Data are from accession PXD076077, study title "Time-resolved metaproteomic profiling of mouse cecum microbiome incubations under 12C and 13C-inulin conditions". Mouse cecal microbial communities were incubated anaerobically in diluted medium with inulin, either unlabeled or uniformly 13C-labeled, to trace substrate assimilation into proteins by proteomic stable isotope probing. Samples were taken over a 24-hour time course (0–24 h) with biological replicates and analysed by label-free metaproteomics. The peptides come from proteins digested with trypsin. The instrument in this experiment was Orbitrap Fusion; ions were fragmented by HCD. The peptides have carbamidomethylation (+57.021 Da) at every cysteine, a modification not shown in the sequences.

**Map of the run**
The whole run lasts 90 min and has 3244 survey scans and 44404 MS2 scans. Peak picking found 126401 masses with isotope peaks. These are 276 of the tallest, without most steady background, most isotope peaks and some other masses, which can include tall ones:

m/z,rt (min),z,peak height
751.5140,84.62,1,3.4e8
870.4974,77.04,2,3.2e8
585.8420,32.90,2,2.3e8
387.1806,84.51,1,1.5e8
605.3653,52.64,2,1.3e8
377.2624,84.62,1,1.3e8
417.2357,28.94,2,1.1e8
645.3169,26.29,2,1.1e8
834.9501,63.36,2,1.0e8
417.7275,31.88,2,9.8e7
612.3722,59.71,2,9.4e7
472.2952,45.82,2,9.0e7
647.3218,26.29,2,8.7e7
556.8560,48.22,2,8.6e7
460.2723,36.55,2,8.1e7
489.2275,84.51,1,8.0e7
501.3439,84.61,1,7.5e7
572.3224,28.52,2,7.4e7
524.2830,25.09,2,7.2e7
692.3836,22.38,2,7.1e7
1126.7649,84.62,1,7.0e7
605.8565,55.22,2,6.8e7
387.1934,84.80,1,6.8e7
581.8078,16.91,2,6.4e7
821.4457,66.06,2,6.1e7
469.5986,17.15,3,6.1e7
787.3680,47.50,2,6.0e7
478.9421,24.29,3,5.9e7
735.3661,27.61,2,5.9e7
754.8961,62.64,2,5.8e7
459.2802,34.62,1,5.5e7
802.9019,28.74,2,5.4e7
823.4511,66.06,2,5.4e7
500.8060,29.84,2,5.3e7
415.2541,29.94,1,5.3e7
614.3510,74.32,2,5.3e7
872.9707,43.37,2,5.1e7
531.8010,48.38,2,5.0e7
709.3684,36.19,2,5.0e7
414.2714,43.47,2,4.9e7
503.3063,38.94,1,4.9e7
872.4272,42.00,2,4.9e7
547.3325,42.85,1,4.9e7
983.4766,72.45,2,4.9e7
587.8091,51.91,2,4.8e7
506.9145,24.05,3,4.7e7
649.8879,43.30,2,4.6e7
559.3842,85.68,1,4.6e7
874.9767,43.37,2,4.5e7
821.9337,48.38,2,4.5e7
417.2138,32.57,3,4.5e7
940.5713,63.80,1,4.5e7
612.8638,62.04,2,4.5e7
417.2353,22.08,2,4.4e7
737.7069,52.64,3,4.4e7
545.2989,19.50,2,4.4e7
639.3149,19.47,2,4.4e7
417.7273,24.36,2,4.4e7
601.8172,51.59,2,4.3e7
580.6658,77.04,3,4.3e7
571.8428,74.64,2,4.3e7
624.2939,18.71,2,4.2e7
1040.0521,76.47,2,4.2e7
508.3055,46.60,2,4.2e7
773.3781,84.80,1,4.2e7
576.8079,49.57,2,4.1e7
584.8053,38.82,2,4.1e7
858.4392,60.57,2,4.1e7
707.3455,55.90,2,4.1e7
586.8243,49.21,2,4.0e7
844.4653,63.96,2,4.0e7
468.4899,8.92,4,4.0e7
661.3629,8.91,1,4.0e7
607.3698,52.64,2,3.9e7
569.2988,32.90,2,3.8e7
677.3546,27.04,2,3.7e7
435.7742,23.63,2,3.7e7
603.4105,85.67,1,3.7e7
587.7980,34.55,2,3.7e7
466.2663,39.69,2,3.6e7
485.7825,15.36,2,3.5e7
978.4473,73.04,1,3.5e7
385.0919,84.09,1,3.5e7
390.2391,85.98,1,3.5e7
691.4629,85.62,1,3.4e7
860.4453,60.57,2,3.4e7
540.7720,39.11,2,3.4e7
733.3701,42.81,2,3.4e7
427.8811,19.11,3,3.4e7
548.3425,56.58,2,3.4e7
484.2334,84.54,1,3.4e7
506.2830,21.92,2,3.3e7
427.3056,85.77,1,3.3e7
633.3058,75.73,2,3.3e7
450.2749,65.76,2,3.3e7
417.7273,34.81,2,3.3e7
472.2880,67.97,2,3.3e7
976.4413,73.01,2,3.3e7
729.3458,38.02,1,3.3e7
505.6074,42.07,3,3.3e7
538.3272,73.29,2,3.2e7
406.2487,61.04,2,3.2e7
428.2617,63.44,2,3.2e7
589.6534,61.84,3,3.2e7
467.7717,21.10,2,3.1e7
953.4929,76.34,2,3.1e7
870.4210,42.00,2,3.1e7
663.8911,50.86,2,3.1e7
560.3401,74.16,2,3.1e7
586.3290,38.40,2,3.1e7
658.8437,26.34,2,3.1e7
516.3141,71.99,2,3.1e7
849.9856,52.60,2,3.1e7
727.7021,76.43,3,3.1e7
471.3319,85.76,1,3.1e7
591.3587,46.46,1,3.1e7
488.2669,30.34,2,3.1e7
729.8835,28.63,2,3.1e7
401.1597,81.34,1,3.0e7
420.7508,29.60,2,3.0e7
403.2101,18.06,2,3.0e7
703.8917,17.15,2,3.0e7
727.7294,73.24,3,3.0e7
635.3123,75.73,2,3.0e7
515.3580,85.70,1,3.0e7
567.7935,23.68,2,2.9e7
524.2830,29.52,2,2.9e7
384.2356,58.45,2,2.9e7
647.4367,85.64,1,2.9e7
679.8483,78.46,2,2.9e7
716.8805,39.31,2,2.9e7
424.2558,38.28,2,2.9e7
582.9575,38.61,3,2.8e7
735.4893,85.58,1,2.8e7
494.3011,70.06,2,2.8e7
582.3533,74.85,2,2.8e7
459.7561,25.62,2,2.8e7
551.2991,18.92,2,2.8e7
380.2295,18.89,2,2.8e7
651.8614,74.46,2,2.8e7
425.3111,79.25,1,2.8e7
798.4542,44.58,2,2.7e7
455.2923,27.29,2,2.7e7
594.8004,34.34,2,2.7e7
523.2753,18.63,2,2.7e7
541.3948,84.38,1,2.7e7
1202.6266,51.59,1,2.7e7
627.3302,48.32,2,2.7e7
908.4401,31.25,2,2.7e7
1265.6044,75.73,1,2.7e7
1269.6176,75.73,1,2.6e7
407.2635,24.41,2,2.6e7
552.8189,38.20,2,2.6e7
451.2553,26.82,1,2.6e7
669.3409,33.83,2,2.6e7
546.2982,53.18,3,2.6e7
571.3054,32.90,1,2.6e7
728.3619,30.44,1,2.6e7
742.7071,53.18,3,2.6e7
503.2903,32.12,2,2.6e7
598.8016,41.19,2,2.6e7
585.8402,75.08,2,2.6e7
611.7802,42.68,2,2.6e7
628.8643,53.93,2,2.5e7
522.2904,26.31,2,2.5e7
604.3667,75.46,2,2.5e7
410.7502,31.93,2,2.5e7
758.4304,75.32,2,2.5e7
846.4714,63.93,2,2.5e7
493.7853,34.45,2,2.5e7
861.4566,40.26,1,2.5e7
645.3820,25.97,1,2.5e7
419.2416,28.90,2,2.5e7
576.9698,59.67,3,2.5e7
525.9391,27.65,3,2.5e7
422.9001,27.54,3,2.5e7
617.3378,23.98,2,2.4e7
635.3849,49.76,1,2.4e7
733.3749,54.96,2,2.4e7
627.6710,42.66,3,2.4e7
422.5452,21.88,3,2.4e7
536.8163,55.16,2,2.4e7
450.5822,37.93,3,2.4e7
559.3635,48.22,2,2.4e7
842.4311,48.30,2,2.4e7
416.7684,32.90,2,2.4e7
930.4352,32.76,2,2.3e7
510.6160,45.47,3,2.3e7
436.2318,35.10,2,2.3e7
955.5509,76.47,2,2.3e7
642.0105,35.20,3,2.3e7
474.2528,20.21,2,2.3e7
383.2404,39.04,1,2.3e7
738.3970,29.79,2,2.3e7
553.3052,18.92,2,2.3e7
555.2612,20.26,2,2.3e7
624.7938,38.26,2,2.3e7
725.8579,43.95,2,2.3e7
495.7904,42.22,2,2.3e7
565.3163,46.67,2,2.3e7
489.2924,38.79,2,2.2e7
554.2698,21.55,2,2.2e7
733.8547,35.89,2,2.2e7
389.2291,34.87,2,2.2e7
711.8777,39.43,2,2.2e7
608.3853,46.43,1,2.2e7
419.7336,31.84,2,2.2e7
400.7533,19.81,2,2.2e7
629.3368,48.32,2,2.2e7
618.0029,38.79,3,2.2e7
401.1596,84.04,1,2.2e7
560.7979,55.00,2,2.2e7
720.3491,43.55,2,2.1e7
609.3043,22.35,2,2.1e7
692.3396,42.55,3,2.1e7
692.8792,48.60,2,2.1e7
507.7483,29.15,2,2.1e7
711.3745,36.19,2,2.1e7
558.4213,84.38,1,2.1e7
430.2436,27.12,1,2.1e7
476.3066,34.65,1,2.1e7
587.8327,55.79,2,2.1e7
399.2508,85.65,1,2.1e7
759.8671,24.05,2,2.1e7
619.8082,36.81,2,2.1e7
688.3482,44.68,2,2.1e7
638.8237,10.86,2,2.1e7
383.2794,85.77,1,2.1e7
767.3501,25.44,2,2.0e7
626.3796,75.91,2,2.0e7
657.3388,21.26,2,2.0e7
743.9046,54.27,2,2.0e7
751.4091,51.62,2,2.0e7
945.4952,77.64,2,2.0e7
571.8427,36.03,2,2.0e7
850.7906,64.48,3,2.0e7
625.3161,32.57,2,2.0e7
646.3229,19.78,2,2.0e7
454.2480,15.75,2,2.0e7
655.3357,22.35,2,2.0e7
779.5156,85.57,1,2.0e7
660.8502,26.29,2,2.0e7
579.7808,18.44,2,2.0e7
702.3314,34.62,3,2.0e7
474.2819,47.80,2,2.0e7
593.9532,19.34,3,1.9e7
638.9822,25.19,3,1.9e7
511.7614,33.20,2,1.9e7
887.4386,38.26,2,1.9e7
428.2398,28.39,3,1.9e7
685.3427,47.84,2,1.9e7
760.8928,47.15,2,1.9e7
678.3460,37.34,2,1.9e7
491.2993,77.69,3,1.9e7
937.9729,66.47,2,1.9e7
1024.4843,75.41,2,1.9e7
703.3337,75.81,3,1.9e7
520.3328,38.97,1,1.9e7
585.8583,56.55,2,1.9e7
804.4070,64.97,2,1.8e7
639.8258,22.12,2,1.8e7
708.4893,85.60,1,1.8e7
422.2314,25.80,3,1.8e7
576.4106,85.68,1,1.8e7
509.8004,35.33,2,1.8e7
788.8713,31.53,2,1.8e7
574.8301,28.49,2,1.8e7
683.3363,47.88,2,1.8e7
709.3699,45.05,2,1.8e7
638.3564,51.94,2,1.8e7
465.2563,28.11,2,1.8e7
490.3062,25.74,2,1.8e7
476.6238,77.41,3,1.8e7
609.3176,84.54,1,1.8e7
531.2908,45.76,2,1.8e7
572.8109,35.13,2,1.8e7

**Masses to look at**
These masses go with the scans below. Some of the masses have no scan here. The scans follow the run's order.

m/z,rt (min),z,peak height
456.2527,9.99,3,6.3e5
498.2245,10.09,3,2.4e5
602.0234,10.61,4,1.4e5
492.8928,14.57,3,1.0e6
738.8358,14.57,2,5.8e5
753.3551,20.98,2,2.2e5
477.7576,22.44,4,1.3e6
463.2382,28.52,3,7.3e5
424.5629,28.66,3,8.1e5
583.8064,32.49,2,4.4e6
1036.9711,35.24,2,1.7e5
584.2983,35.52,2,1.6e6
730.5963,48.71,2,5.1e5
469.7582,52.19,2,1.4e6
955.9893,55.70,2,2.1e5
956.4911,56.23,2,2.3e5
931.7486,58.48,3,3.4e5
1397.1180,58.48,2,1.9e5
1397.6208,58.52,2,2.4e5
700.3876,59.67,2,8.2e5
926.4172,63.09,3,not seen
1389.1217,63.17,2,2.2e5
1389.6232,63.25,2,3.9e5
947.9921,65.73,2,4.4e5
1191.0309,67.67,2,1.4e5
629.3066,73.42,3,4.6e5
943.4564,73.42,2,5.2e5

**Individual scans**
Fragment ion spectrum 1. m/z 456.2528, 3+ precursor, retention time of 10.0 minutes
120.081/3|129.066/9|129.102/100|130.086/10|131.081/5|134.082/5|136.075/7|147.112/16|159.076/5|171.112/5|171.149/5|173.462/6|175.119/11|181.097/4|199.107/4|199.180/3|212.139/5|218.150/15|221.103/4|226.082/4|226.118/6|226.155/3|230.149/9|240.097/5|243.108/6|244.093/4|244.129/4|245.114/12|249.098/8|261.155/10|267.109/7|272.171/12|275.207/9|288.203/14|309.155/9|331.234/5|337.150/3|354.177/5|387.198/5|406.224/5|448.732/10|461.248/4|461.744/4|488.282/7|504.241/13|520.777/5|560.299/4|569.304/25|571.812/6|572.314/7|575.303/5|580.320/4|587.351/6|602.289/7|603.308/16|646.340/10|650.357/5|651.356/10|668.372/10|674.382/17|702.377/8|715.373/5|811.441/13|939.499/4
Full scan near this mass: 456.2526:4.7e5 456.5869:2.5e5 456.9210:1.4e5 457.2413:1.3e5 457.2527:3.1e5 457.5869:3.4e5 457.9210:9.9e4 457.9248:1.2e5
Peptide call: TKPTQHSVAELR, probability 0.99
Peak identities:
- 175.119: y1
- 212.139: b2-H2O
- 230.149: b2
- 288.203: y2
- 406.224: y7 2+
- 461.248: y8-H2O 2+
- 461.744: y8-NH3 2+
- 488.282: y4
- 520.777: y9 2+
- 560.299: y10-H2O 2+
- 569.304: y10 2+
- 587.351: y5
- 674.382: y6
- 811.441: y7
- 939.499: y8

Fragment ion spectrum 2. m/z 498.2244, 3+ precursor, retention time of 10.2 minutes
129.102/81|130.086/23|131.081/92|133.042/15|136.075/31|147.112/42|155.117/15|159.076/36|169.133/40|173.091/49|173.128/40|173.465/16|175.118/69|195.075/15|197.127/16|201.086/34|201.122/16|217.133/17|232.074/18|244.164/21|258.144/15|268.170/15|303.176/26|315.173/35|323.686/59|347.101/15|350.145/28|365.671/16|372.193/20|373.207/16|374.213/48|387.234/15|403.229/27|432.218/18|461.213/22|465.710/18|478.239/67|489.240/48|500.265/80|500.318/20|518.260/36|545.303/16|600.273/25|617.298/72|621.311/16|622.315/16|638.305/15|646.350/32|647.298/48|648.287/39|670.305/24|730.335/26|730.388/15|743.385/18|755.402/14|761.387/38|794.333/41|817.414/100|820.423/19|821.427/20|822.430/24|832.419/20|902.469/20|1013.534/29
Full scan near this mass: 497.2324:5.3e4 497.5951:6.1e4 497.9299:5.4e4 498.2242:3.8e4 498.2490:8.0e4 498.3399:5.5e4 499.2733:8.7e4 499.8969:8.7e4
Peptide call: SADGEHAELTSM[+15.9949]TK, probability 0.60
Peak identities:
- 129.102: y1-H2O
- 130.086: y1-NH3
- 131.081: a2
- 147.112: y1
- 159.076: b2

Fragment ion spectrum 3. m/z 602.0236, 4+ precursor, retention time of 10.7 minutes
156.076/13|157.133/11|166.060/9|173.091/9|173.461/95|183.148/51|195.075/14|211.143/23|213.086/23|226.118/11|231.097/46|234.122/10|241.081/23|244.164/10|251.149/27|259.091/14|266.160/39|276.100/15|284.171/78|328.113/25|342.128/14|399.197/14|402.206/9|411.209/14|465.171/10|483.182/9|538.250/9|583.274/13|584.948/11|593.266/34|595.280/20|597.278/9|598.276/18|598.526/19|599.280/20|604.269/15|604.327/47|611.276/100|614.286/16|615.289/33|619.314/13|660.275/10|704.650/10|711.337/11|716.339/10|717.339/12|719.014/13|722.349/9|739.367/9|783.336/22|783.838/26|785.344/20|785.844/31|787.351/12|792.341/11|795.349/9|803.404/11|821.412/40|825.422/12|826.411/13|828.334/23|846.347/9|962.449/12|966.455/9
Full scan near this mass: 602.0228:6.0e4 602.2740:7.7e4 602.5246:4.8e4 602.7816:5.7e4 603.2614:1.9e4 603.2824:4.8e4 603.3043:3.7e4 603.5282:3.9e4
Peptide call: EETEN[+0.9840]KDDKEDIHPLPDDHK, probability 0.85
Peak identities:
- 231.097: a2
- 241.081: b2-H2O
- 259.091: b2
- 266.160: y2-H2O
- 284.171: y2
- 328.113: int. PDD
- 342.128: b3-H2O
- 399.197: y3
- 402.206: y7-H2O 2+
- 411.209: y7 2+
- 465.171: int. PDDH
- 538.250: int. PLPDD
- 593.266: y5-H2O
- 611.276: y5
- 803.404: y7-H2O
- 821.412: y7

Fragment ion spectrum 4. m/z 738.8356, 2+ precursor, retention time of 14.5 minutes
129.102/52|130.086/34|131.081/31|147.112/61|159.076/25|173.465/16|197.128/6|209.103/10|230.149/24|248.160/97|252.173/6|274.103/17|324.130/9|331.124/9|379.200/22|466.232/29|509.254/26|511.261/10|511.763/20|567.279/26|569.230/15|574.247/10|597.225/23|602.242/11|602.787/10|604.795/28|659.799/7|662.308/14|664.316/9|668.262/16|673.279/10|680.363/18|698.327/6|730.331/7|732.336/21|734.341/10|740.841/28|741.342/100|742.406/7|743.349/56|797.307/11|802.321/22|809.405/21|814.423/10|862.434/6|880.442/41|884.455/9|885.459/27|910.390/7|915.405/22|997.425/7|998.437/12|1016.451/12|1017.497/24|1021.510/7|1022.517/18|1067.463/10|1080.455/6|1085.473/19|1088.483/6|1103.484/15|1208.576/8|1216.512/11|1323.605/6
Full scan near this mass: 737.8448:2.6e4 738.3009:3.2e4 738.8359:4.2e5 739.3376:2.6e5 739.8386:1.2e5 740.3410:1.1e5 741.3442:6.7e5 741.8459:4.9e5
Peptide call: SADGEHAELTSMTK, probability 0.99
Peak identities:
- 129.102: y1-H2O
- 130.086: y1-NH3
- 131.081: a2
- 147.112: y1
- 159.076: b2
- 209.103: int. HA
- 230.149: y2-H2O
- 248.160: y2
- 274.103: b3
- 324.130: int. GEH
- 331.124: b4
- 379.200: y3
- 466.232: y4
- 509.254: y9 2+
- 567.279: y5
- 569.230: a6
- 597.225: b6
- 659.799: y12 2+
- 668.262: b7
- 680.363: y6
- 797.307: b8
- 809.405: y7
- 862.434: y8-H2O
- 880.442: y8
- 910.390: b9
- 1017.497: y9
- 1080.455: b11-H2O

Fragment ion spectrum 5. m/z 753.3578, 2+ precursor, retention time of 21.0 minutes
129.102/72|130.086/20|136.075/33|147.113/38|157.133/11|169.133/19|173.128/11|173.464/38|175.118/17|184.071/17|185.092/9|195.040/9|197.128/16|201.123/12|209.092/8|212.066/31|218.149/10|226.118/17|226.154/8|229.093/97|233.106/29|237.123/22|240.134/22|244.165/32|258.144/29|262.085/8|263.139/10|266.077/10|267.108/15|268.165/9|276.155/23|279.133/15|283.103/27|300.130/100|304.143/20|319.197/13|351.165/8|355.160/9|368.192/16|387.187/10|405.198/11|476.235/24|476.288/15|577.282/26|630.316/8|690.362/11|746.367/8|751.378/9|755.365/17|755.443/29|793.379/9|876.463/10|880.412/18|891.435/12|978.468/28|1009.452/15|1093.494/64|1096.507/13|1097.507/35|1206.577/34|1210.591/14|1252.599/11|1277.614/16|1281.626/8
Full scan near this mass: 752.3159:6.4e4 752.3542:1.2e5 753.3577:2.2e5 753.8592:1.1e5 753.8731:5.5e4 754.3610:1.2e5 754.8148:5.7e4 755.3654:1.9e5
Peptide call: NNAIDSSNLTAEEK, probability 0.99
Peak identities:
- 129.102: y1-H2O
- 130.086: y1-NH3
- 147.113: y1
- 212.066: b2-NH3
- 229.093: b2
- 258.144: y2-H2O
- 276.155: y2
- 283.103: b3-NH3
- 300.130: b3
- 387.187: y3-H2O
- 405.198: y3
- 476.235: y4
- 577.282: y5
- 630.316: y12-H2O 2+
- 690.362: y6
- 891.435: y8
- 978.468: y9
- 1093.494: y10
- 1206.577: y11
- 1277.614: y12

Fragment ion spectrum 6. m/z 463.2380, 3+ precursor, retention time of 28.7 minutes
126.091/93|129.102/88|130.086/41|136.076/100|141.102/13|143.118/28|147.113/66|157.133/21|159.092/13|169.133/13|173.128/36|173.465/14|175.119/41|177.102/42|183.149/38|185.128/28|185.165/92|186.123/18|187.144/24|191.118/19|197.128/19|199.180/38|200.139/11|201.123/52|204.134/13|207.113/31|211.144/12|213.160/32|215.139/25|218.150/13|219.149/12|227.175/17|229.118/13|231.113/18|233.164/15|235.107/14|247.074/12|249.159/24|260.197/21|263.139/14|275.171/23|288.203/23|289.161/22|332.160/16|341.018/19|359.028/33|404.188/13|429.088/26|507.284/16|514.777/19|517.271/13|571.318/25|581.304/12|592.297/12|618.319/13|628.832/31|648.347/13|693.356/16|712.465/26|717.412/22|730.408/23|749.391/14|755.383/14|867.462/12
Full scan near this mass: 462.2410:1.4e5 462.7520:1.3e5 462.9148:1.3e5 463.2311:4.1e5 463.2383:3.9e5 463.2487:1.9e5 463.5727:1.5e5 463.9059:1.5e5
Peptide call: MDLSNLRPADGAK, probability 0.99
Peak identities:
- 129.102: y1-H2O
- 130.086: y1-NH3
- 147.113: y1
- 200.139: y2-H2O
- 201.123: y2-NH3
- 218.150: y2
- 247.074: b2
- 275.171: y3
- 332.160: a3
- 514.777: y10 2+
- 571.318: y11 2+
- 628.832: y12 2+
Another precursor seems to contribute: GFPIAM[+15.9949]HTLDGGR/3 at m/z 463.23, with y1 175.119, y3 289.161, y4 404.188, y5 517.271, y6 618.319, y7 755.383

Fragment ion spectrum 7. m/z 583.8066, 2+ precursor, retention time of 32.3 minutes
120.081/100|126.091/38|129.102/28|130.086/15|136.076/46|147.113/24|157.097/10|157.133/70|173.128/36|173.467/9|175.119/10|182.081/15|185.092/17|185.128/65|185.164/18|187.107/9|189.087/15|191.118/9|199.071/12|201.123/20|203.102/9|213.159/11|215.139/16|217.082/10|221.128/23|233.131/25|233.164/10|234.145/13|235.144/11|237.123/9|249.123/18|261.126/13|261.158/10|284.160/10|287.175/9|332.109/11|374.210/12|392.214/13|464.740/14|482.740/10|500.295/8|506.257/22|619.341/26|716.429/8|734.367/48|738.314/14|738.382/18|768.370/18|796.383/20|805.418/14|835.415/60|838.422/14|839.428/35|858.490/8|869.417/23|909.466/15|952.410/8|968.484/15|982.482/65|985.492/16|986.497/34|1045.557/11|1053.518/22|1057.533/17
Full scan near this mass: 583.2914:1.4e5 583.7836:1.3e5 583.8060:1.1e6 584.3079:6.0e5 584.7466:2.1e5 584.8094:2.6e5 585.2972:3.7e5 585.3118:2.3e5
Peptide call: LAFTDINGTSK, probability 0.99
Peak identities:
- 120.081: imm(F)
- 129.102: y1-H2O
- 130.086: y1-NH3
- 147.113: y1
- 157.133: a2
- 185.128: b2
- 189.087: int. TS
- 199.071: int. TD-H2O
- 217.082: int. TD
- 221.128: int. FT-CO
- 234.145: y2
- 249.123: int. FT
- 392.214: y4
- 482.740: y9-H2O 2+
- 506.257: y5
- 619.341: y6
- 734.367: y7
- 835.415: y8
- 982.482: y9
- 1053.518: y10

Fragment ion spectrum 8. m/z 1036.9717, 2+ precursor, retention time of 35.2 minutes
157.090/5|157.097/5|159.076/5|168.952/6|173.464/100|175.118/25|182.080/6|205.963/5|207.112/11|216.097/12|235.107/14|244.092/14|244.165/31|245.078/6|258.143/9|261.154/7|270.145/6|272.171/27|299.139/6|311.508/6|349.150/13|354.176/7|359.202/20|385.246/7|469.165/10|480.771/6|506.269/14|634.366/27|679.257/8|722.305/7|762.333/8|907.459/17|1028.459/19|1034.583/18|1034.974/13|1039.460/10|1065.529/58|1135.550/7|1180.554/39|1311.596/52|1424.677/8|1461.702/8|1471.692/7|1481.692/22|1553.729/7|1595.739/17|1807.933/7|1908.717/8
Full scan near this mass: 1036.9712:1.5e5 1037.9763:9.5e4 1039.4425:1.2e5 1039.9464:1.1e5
Peptide call: YANENGLMDGTSADKFSPR, probability 0.99
Peak identities:
- 159.076: int. GT
- 175.118: y1
- 207.112: a2
- 216.097: int. NE-CO
- 235.107: b2
- 244.092: int. NE
- 272.171: y2
- 349.150: b3
- 359.202: y3
- 506.269: y4
- 634.366: y5
- 762.333: b7
- 907.459: y8
- 1028.459: prec-NH3 2+
- 1065.529: y10
- 1180.554: y11
- 1311.596: y12
- 1424.677: y13
- 1481.692: y14
- 1595.739: y15

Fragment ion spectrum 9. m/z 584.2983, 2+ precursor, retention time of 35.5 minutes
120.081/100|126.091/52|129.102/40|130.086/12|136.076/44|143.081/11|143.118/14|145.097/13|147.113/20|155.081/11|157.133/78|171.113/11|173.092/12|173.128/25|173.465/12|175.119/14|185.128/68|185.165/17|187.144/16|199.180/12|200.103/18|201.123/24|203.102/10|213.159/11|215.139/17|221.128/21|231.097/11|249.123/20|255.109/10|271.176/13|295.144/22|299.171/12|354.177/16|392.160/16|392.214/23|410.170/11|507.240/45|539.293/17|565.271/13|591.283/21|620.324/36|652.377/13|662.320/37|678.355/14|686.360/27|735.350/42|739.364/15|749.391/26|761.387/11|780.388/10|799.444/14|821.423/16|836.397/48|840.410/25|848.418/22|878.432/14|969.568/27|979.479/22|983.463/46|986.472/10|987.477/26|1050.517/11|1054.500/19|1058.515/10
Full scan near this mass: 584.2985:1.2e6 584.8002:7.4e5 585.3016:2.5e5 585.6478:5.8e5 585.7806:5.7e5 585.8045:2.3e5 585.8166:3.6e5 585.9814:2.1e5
Compared with scan 7, the neutral mass is about 0.98 Da heavier. The peaks in common include that scan's b2, y1 and y4. Moved by the same mass: scan 7's y5 to 507.240, y6 to 620.324, y7 to 735.350, y8 to 836.397, y9 to 983.463.
Peptide call: LAFTDIN[+0.9840]GTSK, probability 0.99
Peak identities:
- 120.081: imm(F)
- 129.102: y1-H2O
- 130.086: y1-NH3
- 147.113: y1
- 157.133: a2
- 185.128: b2
- 392.214: y4
- 507.240: y5
- 620.324: y6
- 735.350: y7
- 836.397: y8
- 983.463: y9
- 1054.500: y10

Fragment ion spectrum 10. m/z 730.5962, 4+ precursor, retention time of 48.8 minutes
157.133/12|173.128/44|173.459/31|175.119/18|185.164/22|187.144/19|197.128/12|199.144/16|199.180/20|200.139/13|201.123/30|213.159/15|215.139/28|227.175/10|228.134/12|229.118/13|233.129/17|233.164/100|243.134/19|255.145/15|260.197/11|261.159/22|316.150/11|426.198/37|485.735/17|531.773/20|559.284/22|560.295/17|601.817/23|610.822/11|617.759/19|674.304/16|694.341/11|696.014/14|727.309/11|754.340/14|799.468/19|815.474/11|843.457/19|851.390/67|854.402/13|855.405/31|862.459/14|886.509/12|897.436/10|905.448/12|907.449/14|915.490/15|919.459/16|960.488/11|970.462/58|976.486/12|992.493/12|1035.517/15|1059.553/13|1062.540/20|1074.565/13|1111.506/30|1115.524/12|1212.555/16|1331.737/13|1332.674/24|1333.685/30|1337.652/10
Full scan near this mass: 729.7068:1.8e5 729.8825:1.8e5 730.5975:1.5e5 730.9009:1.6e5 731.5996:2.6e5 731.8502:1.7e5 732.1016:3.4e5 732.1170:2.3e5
Peptide call: FIGLNNHPEMGHM[+15.9949]LVTPYPGDNYTGK picked at isotope +1, probability 0.30; or FIGLNNHPEM[+15.9949]GHMLVTPYPGDNYTGK picked at isotope +1, probability 0.25
Same sequence; the site is what is uncertain.
Peak identities for the leading candidate:
- 233.164: a2
- 261.159: b2
- 426.198: y8 2+
- 754.340: y7
- 851.390: y8
- 1111.506: y10
- 1212.555: y11

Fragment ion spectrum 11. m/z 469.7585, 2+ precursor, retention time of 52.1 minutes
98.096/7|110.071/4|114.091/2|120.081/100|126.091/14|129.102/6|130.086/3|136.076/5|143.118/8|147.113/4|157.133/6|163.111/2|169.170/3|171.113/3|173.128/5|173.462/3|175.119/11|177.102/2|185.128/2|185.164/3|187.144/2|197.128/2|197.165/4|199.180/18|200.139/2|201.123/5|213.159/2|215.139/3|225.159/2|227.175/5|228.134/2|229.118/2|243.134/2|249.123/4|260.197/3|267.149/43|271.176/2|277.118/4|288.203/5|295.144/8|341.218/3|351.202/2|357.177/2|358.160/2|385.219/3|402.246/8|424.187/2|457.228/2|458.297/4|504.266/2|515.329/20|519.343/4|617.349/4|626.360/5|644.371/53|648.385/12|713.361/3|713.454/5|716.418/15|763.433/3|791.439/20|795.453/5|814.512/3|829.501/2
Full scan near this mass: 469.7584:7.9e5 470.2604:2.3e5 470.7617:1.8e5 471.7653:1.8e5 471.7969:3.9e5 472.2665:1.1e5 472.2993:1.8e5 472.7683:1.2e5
Peptide call: FFEINLR, probability 0.99
Peak identities:
- 120.081: imm(F)
- 175.119: y1
- 200.139: int. IN-CO
- 215.139: int. EI-CO
- 228.134: int. IN
- 243.134: int. EI
- 249.123: int. FE-CO
- 267.149: a2
- 271.176: y2-NH3
- 277.118: int. FE
- 288.203: y2
- 295.144: b2
- 341.218: int. INL
- 357.177: int. EIN
- 385.219: y3-NH3
- 402.246: y3
- 424.187: b3
- 515.329: y4
- 626.360: y5-H2O
- 644.371: y5
- 791.439: y6

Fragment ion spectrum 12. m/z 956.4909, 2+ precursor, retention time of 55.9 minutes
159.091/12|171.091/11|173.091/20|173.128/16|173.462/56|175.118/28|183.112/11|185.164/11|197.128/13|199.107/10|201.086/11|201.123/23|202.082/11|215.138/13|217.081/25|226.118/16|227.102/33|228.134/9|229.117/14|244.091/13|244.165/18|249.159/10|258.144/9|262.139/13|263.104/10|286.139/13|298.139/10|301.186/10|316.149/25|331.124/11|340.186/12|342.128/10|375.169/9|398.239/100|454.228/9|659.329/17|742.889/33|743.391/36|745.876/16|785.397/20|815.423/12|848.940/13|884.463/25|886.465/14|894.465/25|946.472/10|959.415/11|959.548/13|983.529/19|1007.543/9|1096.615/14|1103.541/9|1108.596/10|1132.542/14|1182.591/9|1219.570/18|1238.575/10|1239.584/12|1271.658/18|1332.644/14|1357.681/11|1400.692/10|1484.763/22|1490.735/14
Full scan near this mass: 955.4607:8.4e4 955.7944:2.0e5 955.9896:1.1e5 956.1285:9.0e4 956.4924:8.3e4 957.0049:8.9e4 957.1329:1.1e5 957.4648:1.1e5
Peptide call: VDPELNM[+15.9949]LVVCGAVPGPK picked at isotope +1, probability 0.99
Peak identities:
- 228.134: int. GAV
- 244.165: y2
- 301.186: y3
- 340.186: int. PEL
- 342.128: int. DPE
- 375.169: int. LNM[+15.9949]
- 398.239: y4
- 454.228: int. PELN
- 785.397: y8
- 848.940: y16 2+
- 884.463: y9
- 983.529: y10
- 1096.615: y11
- 1357.681: y13

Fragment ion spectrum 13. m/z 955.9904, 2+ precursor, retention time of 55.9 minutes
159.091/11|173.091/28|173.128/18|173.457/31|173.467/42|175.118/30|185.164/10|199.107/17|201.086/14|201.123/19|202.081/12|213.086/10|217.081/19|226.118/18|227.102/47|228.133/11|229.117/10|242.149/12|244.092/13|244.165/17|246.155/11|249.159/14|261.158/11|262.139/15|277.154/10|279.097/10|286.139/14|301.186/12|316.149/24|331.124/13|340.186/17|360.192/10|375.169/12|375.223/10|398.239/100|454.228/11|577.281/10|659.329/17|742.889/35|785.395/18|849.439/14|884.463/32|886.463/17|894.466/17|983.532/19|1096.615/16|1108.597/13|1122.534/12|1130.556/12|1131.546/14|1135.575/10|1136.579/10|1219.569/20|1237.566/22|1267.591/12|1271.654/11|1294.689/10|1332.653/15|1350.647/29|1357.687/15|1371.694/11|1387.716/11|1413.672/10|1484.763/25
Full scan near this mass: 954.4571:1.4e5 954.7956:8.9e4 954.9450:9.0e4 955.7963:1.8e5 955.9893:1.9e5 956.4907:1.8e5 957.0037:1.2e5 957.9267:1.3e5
Peptide call: VDPELNM[+15.9949]LVVCGAVPGPK, probability 0.90
Peak identities:
- 228.133: int. GAV
- 244.165: y2
- 301.186: y3
- 340.186: int. PEL
- 360.192: int. M[+15.9949]LV
- 375.169: int. LNM[+15.9949]
- 398.239: y4
- 454.228: int. PELN
- 785.395: y8
- 884.463: y9
- 983.532: y10
- 1096.615: y11
- 1357.687: y13

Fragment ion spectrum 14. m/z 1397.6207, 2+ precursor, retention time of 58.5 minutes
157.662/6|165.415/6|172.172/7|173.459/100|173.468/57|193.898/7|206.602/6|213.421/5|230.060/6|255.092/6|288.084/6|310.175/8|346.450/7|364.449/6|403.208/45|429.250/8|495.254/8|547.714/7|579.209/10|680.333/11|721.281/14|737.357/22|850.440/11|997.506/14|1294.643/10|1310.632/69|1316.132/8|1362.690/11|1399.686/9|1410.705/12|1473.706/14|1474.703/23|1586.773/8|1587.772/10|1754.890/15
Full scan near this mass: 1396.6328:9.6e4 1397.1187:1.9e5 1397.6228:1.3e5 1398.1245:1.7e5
Peptide call: SSM[+15.9949]QEAAQNDELYPSEFLGGQNAYK picked at isotope +1, probability 0.90
Peak identities:
- 310.175: y2
- 495.254: y4
- 579.209: b5
- 680.333: y6
- 721.281: b7
- 737.357: y7
- 850.440: y8
- 997.506: y9
- 1310.632: y12
- 1473.706: y13
- 1474.703: y13 M+1
- 1586.773: y14
- 1587.772: y14 M+1

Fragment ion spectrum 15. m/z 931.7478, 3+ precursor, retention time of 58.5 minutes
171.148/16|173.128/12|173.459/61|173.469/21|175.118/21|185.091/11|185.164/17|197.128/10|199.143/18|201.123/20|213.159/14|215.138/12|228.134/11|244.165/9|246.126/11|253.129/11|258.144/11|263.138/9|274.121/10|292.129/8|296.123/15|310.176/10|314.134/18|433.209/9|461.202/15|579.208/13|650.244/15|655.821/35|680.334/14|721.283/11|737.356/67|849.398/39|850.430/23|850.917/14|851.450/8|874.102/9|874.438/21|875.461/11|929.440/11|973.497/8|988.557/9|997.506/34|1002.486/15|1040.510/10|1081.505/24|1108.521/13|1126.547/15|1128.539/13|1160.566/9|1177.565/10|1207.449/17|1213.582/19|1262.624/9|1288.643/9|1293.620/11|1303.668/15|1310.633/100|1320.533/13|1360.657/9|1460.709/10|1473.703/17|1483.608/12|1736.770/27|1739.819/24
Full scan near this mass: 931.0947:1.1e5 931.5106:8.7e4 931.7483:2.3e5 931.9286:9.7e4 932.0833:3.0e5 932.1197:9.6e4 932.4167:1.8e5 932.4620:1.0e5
Peptide call: SSM[+15.9949]QEAAQNDELYPSEFLGGQNAYK, probability 0.99
Peak identities:
- 185.091: int. PS
- 228.134: int. LGG
- 296.123: int. PSE-H2O
- 310.176: y2
- 314.134: int. PSE
- 461.202: int. PSEF
- 579.208: b5
- 650.244: b6
- 655.821: y12 2+
- 680.334: y6
- 721.283: b7
- 737.356: y7
- 997.506: y9
- 1126.547: y10
- 1207.449: b11
- 1213.582: y11
- 1310.633: y12
- 1320.533: b12
- 1473.703: y13
- 1483.608: b13

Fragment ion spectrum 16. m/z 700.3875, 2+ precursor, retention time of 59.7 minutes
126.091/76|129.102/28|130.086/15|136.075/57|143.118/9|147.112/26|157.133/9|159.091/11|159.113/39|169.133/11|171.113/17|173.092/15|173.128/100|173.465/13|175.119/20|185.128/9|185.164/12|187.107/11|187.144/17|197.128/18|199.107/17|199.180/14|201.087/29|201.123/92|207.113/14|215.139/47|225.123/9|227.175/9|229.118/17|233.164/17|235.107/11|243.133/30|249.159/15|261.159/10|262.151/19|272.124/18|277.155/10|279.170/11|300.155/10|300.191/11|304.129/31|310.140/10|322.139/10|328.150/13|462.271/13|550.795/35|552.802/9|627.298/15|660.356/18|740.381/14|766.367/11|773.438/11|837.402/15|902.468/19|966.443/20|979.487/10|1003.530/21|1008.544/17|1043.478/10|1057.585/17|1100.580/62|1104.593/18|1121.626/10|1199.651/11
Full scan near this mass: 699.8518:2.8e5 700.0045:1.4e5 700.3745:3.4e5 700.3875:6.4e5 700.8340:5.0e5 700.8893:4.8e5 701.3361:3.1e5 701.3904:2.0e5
Peptide call: SIVPTELGEIVDK, probability 0.99
Peak identities:
- 129.102: y1-H2O
- 130.086: y1-NH3
- 147.112: y1
- 173.128: a2
- 201.123: b2
- 300.155: int. ELG
- 300.191: b3
- 310.140: int. PTE-H2O
- 328.150: int. PTE
- 550.795: y10 2+
- 627.298: int. PTELGE
- 660.356: y6
- 773.438: y7
- 1003.530: y9
- 1100.580: y10
- 1199.651: y11

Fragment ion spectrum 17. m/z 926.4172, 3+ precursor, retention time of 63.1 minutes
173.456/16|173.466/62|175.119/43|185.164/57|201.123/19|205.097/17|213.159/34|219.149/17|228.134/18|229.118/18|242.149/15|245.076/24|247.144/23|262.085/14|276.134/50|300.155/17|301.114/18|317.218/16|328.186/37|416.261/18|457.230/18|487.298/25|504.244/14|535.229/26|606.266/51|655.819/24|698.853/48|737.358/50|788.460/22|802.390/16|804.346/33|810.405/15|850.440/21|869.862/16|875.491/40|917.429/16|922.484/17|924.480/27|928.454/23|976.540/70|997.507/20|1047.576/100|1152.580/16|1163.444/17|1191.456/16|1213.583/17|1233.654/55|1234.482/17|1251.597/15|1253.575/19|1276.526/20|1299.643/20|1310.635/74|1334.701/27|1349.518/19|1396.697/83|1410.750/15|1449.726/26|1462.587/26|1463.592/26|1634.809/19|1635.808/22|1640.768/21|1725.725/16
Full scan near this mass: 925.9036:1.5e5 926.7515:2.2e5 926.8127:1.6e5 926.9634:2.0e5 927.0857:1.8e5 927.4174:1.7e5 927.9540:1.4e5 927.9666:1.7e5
Relative to scan 15, this peptide measures about 15.99 Da lighter. Shared peaks include that scan's y7, y9, y11, y12 and y12 2+. Shifted by that mass: that scan's b11 to 1191.456.
Peptide call: SSMQEAAQNDELYPSEFLGGQNAYK, probability 0.90
Peak identities:
- 655.819: y12 2+
- 737.358: y7
- 850.440: y8
- 997.507: y9
- 1191.456: b11
- 1213.583: y11
- 1310.635: y12

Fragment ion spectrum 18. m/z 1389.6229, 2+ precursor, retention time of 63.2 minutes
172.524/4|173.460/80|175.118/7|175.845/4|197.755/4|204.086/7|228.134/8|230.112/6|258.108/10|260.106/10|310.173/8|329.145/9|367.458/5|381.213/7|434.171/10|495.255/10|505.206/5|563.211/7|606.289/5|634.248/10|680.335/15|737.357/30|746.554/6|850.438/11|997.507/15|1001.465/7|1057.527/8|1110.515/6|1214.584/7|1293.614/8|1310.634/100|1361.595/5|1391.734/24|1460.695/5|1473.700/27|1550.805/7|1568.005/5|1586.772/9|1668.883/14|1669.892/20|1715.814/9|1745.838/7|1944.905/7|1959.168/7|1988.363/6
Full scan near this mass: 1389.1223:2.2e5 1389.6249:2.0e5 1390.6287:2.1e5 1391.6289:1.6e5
Peptide call: SSMQEAAQNDELYPSEFLGGQNAYK picked at isotope +1, probability 0.99
Peak identities:
- 228.134: int. LGG
- 230.112: int. QE-CO
- 258.108: int. QE
- 260.106: int. MQ
- 310.173: y2
- 329.145: int. QEA
- 381.213: y3
- 434.171: b4
- 495.255: y4
- 563.211: b5
- 606.289: y5-NH3
- 634.248: b6
- 680.335: y6
- 737.357: y7
- 850.438: y8
- 997.507: y9
- 1293.614: y12-NH3
- 1310.634: y12
- 1473.700: y13
- 1586.772: y14
- 1715.814: y15
- 1944.905: y17

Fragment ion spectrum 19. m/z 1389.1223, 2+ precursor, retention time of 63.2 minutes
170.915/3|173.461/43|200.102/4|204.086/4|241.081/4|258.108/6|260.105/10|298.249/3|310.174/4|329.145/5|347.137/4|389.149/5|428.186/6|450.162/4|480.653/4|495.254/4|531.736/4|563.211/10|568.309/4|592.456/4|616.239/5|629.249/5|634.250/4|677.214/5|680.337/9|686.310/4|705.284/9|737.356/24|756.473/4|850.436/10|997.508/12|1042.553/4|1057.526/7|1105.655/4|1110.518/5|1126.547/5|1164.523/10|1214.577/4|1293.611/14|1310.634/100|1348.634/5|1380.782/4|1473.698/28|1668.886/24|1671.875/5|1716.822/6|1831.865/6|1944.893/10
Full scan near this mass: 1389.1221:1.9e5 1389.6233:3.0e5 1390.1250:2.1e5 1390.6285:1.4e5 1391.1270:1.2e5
Same neutral mass as scan 17, in a different charge state and at about the same time. Shared peaks include that scan's y7, y8, y9 and y12.
Peptide call: SSMQEAAQNDELYPSEFLGGQNAYK, probability 0.99
Peak identities:
- 200.102: int. AQ
- 258.108: int. QE
- 260.105: int. MQ
- 310.174: y2
- 329.145: int. QEA
- 347.137: int. SMQ
- 389.149: int. MQE
- 495.254: y4
- 563.211: b5
- 616.239: b6-H2O
- 634.250: b6
- 680.337: y6
- 705.284: b7
- 737.356: y7
- 850.436: y8
- 997.508: y9
- 1126.547: y10
- 1293.611: y12-NH3
- 1310.634: y12
- 1473.698: y13
- 1944.893: y17

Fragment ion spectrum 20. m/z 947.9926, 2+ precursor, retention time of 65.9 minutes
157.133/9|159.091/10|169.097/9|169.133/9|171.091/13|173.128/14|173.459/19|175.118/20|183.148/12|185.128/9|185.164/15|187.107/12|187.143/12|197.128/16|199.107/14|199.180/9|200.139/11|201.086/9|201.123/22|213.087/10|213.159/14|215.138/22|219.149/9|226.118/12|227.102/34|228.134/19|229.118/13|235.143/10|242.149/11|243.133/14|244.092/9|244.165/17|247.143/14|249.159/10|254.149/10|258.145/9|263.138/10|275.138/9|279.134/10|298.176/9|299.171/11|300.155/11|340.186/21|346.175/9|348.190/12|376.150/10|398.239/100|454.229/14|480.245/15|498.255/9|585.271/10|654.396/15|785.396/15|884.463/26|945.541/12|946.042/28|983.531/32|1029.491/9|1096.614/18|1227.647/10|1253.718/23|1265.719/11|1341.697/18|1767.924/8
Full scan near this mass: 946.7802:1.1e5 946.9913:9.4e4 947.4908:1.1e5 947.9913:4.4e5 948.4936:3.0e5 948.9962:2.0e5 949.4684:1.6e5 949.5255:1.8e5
Against scan 13, the neutral mass is about 16.00 Da lighter. The peaks in common include scan 13's y2, y4, y8, y9, y10 and y11. Moved by the same mass: that scan's y13 to 1341.697.
Peptide call: VDPELNMLVVCGAVPGPK, probability 0.90
Peak identities:
- 187.107: a2
- 228.134: int. GAV
- 244.165: y2
- 254.149: int. VPG
- 340.186: int. PEL
- 398.239: y4
- 454.229: int. PELN
- 585.271: int. PELNM
- 785.396: y8
- 884.463: y9
- 983.531: y10
- 1096.614: y11
- 1227.647: y12
- 1341.697: y13

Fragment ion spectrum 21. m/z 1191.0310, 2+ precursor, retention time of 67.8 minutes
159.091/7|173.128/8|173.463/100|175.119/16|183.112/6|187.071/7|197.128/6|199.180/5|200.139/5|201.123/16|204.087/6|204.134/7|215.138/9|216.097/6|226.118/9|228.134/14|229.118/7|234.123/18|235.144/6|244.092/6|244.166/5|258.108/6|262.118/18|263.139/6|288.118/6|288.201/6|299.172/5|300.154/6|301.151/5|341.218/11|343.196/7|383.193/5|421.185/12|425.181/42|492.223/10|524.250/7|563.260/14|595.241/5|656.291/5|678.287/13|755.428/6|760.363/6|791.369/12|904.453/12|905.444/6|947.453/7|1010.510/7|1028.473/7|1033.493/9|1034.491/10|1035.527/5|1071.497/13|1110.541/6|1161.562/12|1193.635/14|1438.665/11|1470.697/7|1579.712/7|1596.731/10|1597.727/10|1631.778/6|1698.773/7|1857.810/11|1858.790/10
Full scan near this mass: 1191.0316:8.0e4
Peptide call: NFYVCTGTNYQEILDAAGGCK, probability 0.99
Peak identities:
- 234.123: a2
- 258.108: int. DAA
- 262.118: b2
- 300.154: int. LDA
- 421.185: y4
- 425.181: b3
- 492.223: y5
- 524.250: b4
- 563.260: y6
- 678.287: y7
- 791.369: y8
- 904.453: y9
- 1033.493: y10
- 1034.491: y10 M+1
- 1161.562: y11
- 1438.665: y13
- 1579.712: y15-NH3
- 1596.731: y15
- 1597.727: y15 M+1
- 1857.810: y17

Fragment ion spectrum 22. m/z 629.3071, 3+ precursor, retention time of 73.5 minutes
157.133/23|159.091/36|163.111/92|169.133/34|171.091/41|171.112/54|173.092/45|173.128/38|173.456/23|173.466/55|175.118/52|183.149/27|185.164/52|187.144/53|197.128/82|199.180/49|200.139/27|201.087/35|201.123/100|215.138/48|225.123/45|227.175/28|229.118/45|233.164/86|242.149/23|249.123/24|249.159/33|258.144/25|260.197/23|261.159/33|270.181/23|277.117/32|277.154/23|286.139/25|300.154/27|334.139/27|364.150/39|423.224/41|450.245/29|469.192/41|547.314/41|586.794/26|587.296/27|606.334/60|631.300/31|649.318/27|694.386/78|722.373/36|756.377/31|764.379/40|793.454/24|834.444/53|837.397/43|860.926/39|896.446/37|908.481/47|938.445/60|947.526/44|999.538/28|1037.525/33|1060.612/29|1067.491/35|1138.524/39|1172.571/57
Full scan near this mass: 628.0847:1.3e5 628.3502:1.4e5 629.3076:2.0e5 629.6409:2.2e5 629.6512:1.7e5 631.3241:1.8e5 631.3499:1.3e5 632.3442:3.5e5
Peptide call: TAIYEAVAETDDALFEK, probability 0.90
Peak identities:
- 173.092: b2
- 258.144: y2-H2O
- 423.224: y3
- 649.318: b6
- 722.373: y6
- 837.397: y7
- 938.445: y8
- 1067.491: y9
- 1138.524: y10

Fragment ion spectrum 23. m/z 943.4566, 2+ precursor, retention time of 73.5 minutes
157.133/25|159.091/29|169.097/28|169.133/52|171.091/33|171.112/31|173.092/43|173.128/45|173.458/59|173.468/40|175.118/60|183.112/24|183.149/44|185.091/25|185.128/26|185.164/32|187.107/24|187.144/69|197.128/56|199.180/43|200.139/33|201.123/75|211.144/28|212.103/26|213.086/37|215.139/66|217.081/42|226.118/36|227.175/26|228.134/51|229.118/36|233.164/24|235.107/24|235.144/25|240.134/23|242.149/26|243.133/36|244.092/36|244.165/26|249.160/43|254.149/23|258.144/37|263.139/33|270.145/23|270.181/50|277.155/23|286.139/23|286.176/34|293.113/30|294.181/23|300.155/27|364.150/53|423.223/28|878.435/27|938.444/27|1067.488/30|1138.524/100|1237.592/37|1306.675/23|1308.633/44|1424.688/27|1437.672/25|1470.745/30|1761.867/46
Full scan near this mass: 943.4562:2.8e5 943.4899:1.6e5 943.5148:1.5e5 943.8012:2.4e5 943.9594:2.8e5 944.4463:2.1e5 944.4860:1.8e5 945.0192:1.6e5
Same neutral mass as scan 22, in a different charge state and at about the same time. Shared peaks include that scan's b2, y3, y8, y9 and y10.
Peptide call: TAIYEAVAETDDALFEK, probability 0.99
Peak identities:
- 173.092: b2
- 258.144: y2-H2O
- 286.176: b3
- 423.223: y3
- 938.444: y8
- 1067.488: y9
- 1138.524: y10
- 1237.592: y11
- 1308.633: y12
- 1437.672: y13

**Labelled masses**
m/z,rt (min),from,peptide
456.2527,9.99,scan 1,TKPTQHSVAELR
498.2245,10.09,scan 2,SADGEHAELTSM[+15.9949]TK (uncertain)
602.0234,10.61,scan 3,EETEN[+0.9840]KDDKEDIHPLPDDHK
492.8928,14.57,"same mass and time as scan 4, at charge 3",SADGEHAELTSMTK
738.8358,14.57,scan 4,SADGEHAELTSMTK
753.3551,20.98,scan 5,NNAIDSSNLTAEEK
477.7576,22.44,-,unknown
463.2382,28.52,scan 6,MDLSNLRPADGAK
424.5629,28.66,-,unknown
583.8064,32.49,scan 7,LAFTDINGTSK
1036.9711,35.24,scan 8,YANENGLMDGTSADKFSPR
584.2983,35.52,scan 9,LAFTDIN[+0.9840]GTSK
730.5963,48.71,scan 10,FIGLNNHPEMGHM[+15.9949]LVTPYPGDNYTGK picked at isotope +1 (only a guess)
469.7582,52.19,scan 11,FFEINLR
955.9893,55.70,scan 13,VDPELNM[+15.9949]LVVCGAVPGPK
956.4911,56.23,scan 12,VDPELNM[+15.9949]LVVCGAVPGPK picked at isotope +1
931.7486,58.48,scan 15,SSM[+15.9949]QEAAQNDELYPSEFLGGQNAYK
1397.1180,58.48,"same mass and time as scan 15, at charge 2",SSM[+15.9949]QEAAQNDELYPSEFLGGQNAYK
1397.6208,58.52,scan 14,SSM[+15.9949]QEAAQNDELYPSEFLGGQNAYK picked at isotope +1
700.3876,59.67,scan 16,SIVPTELGEIVDK
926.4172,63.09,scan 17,SSMQEAAQNDELYPSEFLGGQNAYK
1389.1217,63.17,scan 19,SSMQEAAQNDELYPSEFLGGQNAYK
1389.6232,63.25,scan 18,SSMQEAAQNDELYPSEFLGGQNAYK picked at isotope +1
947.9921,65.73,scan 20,VDPELNMLVVCGAVPGPK
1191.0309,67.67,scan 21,NFYVCTGTNYQEILDAAGGCK
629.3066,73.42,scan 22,TAIYEAVAETDDALFEK
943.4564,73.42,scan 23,TAIYEAVAETDDALFEK